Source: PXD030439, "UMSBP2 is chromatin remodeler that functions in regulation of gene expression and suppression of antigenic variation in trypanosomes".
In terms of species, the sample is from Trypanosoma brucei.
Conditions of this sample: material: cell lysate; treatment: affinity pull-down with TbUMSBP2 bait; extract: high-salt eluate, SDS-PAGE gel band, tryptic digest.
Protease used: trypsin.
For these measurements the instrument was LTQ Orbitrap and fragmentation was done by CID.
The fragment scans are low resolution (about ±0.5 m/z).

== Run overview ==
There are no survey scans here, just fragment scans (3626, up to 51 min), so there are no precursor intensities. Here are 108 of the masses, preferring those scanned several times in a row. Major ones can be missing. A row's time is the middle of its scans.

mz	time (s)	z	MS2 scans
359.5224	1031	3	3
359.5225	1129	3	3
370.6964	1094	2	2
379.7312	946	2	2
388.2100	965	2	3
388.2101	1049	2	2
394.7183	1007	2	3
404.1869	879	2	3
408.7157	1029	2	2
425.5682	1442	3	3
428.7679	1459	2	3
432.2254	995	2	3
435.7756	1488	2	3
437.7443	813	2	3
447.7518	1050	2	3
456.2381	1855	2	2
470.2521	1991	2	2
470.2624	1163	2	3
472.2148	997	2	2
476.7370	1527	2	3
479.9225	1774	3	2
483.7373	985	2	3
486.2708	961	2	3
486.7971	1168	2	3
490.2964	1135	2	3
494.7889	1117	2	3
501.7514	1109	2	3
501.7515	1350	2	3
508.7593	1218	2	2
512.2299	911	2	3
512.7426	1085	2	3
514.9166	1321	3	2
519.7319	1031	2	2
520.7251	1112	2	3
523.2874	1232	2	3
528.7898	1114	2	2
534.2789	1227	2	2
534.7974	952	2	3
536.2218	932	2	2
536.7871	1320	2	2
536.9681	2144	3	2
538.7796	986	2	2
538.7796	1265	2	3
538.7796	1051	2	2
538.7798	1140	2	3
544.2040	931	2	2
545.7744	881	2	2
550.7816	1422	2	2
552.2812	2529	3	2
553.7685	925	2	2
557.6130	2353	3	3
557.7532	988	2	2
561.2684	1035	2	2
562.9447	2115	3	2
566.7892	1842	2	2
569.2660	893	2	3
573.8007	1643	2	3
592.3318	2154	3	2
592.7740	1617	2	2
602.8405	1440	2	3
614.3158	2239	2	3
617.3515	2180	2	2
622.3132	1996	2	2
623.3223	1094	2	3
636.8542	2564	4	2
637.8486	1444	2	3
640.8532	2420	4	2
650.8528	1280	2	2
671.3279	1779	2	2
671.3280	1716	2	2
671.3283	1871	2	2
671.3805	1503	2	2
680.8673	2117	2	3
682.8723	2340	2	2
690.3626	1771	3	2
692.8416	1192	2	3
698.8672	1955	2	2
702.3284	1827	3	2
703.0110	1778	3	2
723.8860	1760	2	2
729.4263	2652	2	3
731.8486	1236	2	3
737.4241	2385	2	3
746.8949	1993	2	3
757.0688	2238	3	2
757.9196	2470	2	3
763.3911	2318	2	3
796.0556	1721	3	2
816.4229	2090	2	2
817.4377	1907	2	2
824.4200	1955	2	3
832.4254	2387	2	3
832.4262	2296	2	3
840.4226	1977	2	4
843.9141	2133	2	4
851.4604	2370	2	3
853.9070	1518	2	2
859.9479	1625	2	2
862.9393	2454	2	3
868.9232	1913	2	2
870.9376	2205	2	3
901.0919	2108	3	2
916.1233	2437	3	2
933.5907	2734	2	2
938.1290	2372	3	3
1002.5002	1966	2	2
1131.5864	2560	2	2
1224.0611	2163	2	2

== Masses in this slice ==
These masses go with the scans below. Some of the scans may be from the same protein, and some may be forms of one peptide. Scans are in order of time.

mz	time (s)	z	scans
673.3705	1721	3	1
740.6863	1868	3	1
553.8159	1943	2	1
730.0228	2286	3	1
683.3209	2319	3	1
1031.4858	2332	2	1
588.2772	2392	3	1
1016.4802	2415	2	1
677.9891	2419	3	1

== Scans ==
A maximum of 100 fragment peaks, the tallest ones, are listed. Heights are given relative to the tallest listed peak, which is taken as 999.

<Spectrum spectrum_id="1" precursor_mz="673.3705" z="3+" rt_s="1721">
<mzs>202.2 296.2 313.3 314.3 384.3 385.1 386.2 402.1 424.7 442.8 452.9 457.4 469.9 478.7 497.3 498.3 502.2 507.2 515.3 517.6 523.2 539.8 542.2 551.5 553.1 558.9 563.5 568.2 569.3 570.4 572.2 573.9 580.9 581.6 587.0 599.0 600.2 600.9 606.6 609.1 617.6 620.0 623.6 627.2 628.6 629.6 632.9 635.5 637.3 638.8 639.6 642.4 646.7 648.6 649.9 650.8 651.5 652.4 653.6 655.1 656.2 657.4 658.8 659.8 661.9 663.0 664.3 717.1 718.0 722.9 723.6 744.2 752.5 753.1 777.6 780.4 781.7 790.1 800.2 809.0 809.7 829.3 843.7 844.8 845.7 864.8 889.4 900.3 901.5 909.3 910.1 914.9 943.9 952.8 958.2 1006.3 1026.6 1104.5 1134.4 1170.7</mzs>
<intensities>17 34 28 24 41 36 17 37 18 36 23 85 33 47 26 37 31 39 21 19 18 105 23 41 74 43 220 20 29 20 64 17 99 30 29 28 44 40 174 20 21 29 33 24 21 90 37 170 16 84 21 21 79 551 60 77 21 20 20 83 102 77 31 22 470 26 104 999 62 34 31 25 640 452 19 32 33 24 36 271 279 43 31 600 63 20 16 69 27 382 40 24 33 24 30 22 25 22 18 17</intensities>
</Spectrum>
Best candidate: NSEALAHGLLQTGLRPGQR - 99%
Protein: AMP-dependent synthetase/ligase domain-containing protein (Tb06.4M18.120, Q584V5)
Labelled peaks: y4 457.4 | y11++ 620.0 | y12++ 648.6 | y13++ 717.1 | y14++ 752.5 | y15++ 809.0 | y15+++ 539.8 | y16++ 844.8 | y17++ 909.3 | y17+++ 606.6 | y18+++ 635.5 | b4 402.1 | b5 515.3 | b8 780.4 | y18-H2O+++ 629.6 | b5-H2O 497.3 | y10++ or y16+++ 563.5

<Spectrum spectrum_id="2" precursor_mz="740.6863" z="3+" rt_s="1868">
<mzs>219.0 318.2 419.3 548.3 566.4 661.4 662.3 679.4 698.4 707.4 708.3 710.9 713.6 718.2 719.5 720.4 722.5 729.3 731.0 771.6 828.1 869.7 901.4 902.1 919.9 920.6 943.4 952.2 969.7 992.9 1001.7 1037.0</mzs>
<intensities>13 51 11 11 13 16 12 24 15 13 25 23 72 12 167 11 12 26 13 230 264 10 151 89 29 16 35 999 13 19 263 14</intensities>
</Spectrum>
Best candidate: M(+15.99)AVTFIGNNTC(+57.02)IQEM(+15.99)FRR - 90%
Protein: Tubulin beta chain (TB927.1.2330, Q4GYY6)
Labelled peaks: y12++ 771.6 | y13++ 828.1 | y14++ 901.4 | y15++ 952.2 | y16++ 1001.7 | b3 318.2 | b6 679.4 | a7 708.3

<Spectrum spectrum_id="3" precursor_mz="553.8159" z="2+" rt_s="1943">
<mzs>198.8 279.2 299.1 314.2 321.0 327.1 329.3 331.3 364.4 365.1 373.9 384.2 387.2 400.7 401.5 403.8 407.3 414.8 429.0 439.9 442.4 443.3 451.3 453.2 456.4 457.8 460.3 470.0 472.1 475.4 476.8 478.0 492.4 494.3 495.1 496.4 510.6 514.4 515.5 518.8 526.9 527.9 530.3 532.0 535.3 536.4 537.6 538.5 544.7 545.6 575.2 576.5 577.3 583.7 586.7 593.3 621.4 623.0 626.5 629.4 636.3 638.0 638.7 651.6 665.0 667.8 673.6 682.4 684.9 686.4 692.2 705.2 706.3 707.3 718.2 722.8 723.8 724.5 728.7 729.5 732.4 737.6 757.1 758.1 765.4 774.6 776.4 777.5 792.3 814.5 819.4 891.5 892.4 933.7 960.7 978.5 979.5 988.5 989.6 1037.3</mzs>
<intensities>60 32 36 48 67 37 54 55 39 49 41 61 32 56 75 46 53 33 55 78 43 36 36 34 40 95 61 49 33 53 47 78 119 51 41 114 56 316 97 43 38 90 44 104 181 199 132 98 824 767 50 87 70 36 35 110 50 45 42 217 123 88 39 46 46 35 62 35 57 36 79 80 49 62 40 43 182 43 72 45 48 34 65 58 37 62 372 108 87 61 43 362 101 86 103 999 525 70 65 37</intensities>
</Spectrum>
Best candidate: KSDFDLLLR - 99%
Protein: AMP-dependent synthetase/ligase domain-containing protein (Tb06.4M18.120, Q584V5)
Labelled peaks: y4 514.4 | y5 629.4 | y6 776.4 | y7 891.5 | y8 978.5 | b5 593.3 | b7 819.4 | y4-H2O 496.4 | b3-NH3 314.2 | b5-H2O 575.2 | parent-H2O++ 544.7 | y4 isotope 515.5 | y6 isotope 777.5 | y7 isotope 892.4 | y8 isotope 979.5

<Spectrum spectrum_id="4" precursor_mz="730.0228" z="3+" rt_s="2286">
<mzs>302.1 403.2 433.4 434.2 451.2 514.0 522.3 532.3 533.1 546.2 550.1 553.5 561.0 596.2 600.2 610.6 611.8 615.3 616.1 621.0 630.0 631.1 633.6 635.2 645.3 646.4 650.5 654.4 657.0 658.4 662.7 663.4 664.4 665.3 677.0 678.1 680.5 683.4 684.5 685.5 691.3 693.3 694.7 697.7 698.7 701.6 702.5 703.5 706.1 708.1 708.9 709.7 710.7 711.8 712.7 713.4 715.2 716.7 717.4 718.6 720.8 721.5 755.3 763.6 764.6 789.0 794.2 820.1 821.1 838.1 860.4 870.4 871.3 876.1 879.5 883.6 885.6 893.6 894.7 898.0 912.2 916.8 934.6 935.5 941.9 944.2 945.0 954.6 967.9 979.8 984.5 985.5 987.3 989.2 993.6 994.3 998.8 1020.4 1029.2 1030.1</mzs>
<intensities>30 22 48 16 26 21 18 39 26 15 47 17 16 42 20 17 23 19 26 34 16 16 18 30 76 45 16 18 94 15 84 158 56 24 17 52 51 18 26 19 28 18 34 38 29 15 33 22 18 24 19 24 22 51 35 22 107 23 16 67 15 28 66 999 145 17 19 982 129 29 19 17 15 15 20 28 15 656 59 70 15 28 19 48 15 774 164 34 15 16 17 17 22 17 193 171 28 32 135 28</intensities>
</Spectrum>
Best candidate: MAVTFIGNNTC(+57.02)IQEMFRR - 99%
Protein: Tubulin beta chain (TB927.1.2330, Q4GYY6)
Labelled peaks: y12++ 763.6 | y13++ 820.1 | y14++ 893.6 | y15++ 944.2 | y16++ 993.6 | y16+++ 662.7 | y17++ 1029.2 | b3 302.1 | b4 403.2 | b5 550.1 | b6 663.4 | b5-H2O 532.3 | y16-H2O+++ or y16-NH3+++ 657.0 | b6 isotope 664.4

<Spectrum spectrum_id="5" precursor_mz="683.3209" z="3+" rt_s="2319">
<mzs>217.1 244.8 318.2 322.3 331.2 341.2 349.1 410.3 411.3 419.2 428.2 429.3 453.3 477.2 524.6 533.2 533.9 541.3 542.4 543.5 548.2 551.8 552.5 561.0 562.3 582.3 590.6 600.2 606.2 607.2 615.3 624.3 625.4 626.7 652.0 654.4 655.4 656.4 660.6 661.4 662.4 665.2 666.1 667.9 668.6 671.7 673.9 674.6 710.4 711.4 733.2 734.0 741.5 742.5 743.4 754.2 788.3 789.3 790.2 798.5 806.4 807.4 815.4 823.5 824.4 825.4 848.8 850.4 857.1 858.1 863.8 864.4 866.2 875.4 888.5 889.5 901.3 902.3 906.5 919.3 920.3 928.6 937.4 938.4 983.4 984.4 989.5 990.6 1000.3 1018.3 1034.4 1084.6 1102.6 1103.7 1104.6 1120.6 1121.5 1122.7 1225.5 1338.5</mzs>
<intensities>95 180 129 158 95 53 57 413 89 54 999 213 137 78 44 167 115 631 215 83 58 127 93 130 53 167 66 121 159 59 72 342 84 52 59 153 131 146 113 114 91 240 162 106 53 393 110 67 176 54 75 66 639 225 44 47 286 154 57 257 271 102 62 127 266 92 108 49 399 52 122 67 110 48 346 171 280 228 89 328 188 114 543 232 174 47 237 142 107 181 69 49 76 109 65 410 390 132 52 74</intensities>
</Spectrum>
Relative to scan 2, the neutral mass is about 172.10 Da lighter. Shared peaks include scan 2's b3. Shifted by that mass, divided by the ion's charge: that scan's y14++ to 815.4 (y13++ here), y15++ to 866.2 (y14++ here).
Best candidate: M(+15.99)AVTFIGNNTC(+57.02)IQEMFR - 99%
Protein: Tubulin beta chain (TB927.1.2330, Q4GYY6)
Labelled peaks: y2 322.3 | y3 453.3 | y4 582.3 | y5 710.4 | y6 823.5 | y7 983.4 | y8 1084.6 | y9++ 600.2 | y13++ 815.4 | y14++ 866.2 | b3 318.2 | b4 419.2 | b8 850.4 | b10++ 533.2 | b11 1225.5 | b12 1338.5 | b14++ 798.5 | b15++ 863.8 | b16++ 937.4 | y14-H2O++ 857.1 | b5-H2O 548.2 | b16-H2O++ 928.6 | y6-NH3 or y13-H2O++ 806.4 | y5 isotope 711.4 | y7 isotope 984.4

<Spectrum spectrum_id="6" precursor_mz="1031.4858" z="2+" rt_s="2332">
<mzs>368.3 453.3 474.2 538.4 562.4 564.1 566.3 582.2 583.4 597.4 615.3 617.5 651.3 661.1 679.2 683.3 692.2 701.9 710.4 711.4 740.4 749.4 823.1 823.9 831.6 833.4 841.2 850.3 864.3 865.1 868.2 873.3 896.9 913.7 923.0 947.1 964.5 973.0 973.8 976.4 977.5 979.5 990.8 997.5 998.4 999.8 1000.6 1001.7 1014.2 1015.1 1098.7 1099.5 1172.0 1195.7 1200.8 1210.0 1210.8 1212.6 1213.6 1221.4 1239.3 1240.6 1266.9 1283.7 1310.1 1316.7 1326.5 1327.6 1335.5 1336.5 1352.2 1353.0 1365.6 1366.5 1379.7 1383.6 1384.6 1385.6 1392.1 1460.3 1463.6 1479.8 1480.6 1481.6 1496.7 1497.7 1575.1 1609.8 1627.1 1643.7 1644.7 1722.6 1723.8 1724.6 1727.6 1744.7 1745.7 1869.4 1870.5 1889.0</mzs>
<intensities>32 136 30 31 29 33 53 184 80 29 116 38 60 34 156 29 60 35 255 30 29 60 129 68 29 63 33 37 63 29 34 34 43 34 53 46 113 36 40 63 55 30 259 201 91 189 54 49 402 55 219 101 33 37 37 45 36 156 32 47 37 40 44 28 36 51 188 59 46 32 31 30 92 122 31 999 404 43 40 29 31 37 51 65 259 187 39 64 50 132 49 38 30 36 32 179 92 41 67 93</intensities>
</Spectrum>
Compared with scan 5, the neutral mass is about 14.02 Da heavier. The peaks in common include that scan's b8, y3, y4, y5 and y6. Moved by the same mass: that scan's y7 to 997.5, y8 to 1098.7.
Best candidate: M(+15.99)AVTFIGNNTC(+71.04)IQEMFR - 90%
Protein: Tubulin beta chain (TB927.1.2330, Q4GYY6)
Labelled peaks: y3 453.3 | y4 582.2 | y5 710.4 | y6 823.1 | y7 997.5 | y8 1098.7 | y9 1212.6 | y10 1326.5 | y11 1383.6 | y12 1496.7 | y13 1643.7 | y14 1744.7 | b5 566.3 | b6 679.2 | b8 850.3 | b9 964.5 | b13 1480.6 | b14 1609.8 | y11-H2O 1365.6 | y11-NH3 1366.5 | b8-NH3 833.4 | b11-H2O 1221.4 | b13-NH3 1463.6 | b15-H2O 1722.6 | a6 651.3 | y5 isotope 711.4 | y7 isotope 998.4 | y8 isotope 1099.5 | y9 isotope 1213.6 | y10 isotope 1327.6 | y11 isotope 1384.6 | y12 isotope 1497.7 | y13 isotope 1644.7 | y14 isotope 1745.7

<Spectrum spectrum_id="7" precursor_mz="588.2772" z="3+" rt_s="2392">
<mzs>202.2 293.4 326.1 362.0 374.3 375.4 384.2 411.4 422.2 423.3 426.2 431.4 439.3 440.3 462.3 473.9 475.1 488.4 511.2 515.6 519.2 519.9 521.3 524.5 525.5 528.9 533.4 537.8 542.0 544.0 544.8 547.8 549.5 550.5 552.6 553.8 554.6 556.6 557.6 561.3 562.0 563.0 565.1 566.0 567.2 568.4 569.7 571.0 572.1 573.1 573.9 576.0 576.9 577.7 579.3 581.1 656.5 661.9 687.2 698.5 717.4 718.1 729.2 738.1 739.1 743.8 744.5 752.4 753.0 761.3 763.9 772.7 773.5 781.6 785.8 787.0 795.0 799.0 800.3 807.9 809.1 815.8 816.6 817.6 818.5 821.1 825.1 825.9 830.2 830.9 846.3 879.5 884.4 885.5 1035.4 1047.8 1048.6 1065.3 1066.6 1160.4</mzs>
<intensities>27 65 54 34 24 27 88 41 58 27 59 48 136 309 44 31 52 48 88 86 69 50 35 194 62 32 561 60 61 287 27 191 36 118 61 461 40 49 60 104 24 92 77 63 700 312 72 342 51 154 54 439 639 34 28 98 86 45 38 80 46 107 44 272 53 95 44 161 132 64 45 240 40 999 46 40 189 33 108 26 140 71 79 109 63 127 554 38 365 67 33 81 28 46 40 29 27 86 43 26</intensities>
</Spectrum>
Best candidate: NSSYFIEWIPNNIK with a calcium ion in place of two protons (+37.947 Da); the site is not settled - 90%
Protein: Tubulin beta chain (TB927.1.2330, Q4GYY6)
Labelled peaks: y3 374.3 | y4 488.4 | y6 698.5 | y7 884.4 | y10++ 656.5 | y11++ 738.1 | y12++ 781.6 | y13++ 825.1 | b2 202.2 | b7 879.5 | b7++ 440.3 | b8 1065.3 | b8++ 533.4 | b12++ 752.4 | b13++ 809.1 | y5-H2O 567.2 | b8-H2O++ 524.5 | b5-H2O or b9-H2O++ 581.1 | y5-H2O isotope 568.4

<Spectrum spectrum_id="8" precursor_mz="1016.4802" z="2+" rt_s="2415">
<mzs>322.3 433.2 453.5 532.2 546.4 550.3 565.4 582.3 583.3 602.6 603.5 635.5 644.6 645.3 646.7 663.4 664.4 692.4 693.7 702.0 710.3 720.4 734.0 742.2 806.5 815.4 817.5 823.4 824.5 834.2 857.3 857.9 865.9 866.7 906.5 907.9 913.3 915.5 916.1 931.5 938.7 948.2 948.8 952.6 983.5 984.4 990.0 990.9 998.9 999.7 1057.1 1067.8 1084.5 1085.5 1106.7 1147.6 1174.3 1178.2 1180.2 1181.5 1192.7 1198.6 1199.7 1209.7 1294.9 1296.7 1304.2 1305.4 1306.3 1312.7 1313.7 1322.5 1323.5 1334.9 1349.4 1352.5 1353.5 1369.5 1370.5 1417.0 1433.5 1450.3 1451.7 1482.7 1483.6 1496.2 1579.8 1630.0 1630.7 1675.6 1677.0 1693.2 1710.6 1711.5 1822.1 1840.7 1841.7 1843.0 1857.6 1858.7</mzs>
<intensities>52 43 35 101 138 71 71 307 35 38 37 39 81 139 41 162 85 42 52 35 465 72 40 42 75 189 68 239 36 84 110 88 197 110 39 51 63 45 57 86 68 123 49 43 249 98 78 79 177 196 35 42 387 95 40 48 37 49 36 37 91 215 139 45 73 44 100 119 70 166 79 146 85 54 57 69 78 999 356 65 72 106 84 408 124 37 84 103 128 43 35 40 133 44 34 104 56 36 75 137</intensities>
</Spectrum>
Relative to scan 5, the neutral mass is about 16.00 Da lighter. Shared peaks include that scan's y2, y4, y5, y6, y7, y8, y13++ and y14++. Shifted by that mass: scan 5's b12 to 1322.5.
Best candidate: MAVTFIGNNTC(+57.02)IQEMFR - 99%
Protein: Tubulin beta chain (TB927.1.2330, Q4GYY6)
Labelled peaks: y2 322.3 | y4 582.3 | y5 710.3 | y6 823.4 | y7 983.5 | y8 1084.5 | y9 1198.6 | y10 1312.7 | y11 1369.5 | y12 1482.7 | y13++ 815.4 | y14++ 865.9 | y15++ 915.5 | b5 550.3 | b6 663.4 | b7 720.4 | b12 1322.5 | b14 1579.8 | y11-NH3 1352.5 | b5-H2O 532.2 | b6-H2O 645.3 | b8-NH3 817.5 | b9-NH3 931.5 | b16-NH3 1840.7 | y4 isotope 583.3 | b6 isotope 664.4 | y6 isotope 824.5 | y7 isotope 984.4 | y8 isotope 1085.5 | y9 isotope 1199.7 | y10 isotope 1313.7 | b12 isotope 1323.5 | y11 isotope 1370.5 | y12 isotope 1483.6 | b16-NH3 isotope 1841.7

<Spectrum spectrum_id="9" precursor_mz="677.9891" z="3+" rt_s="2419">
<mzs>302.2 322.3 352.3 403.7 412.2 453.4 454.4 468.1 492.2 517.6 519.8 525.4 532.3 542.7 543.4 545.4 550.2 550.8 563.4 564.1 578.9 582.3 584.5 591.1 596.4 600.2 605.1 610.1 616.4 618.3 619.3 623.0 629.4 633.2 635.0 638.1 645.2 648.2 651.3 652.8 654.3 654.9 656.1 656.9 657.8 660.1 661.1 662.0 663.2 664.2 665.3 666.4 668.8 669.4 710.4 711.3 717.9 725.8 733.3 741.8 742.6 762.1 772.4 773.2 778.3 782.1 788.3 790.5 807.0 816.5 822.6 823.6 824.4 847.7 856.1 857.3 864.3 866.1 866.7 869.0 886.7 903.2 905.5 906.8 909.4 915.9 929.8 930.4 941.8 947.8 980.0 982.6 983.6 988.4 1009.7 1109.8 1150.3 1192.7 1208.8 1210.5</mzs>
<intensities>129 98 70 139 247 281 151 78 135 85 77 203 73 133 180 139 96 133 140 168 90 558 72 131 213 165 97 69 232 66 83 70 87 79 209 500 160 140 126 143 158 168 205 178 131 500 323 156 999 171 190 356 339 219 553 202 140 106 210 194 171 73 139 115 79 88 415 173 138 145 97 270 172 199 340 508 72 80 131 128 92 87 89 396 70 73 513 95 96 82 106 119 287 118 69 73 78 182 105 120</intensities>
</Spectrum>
The same neutral mass as scan 8, at another charge and at about the same time. Shared peaks include scan 8's b6, y2, y4, y5, y6, y7, y14++ and y15++.
Best candidate: MAVTFIGNNTC(+57.02)IQEMFR - 99%
Protein: Tubulin beta chain (TB927.1.2330, Q4GYY6)
Labelled peaks: y2 322.3 | y3 453.4 | y4 582.3 | y5 710.4 | y6 823.6 | y7 983.6 | y8++ 542.7 | y14++ 866.1 | y15++ 915.9 | b3 302.2 | b6 663.2 | b10++ 525.4 | b14++ 790.5 | b15++ 856.1 | b16++ 929.8 | b5-H2O 532.3 | b6 isotope 664.2 | y5 isotope 711.3 | y6 isotope 824.4

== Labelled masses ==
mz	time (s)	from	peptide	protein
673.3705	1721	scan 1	NSEALAHGLLQTGLRPGQR	Tb06.4M18.120
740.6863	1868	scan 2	M(+15.99)AVTFIGNNTC(+57.02)IQEM(+15.99)FRR	Tubulin beta chain (Q4GYY6)
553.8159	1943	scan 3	KSDFDLLLR	Tb06.4M18.120
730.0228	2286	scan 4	MAVTFIGNNTC(+57.02)IQEMFRR	Tubulin beta chain (Q4GYY6)
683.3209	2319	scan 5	M(+15.99)AVTFIGNNTC(+57.02)IQEMFR	Tubulin beta chain (Q4GYY6)
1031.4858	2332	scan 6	M(+15.99)AVTFIGNNTC(+71.04)IQEMFR	Tubulin beta chain (Q4GYY6)
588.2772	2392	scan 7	NSSYFIEWIPNNIK with a calcium ion in place of two protons (+37.947 Da); the site is not settled	Tubulin beta chain (Q4GYY6)
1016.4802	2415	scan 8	MAVTFIGNNTC(+57.02)IQEMFR	Tubulin beta chain (Q4GYY6)
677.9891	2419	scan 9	MAVTFIGNNTC(+57.02)IQEMFR	Tubulin beta chain (Q4GYY6)

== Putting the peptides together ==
- Scans 1 and 3: 2 peptides of AMP-dependent synthetase/ligase domain-containing protein (Tb06.4M18.120, Q584V5). These scans cover residues 98-116 and 368-376 of its 523 residues.
- Scans 2, 4, 5, 6, 7, 8 and 9: 3 peptides of Tubulin beta chain (TB927.1.2330, Q4GYY6). These scans cover residues 337-350 and 363-380 of its 442 residues.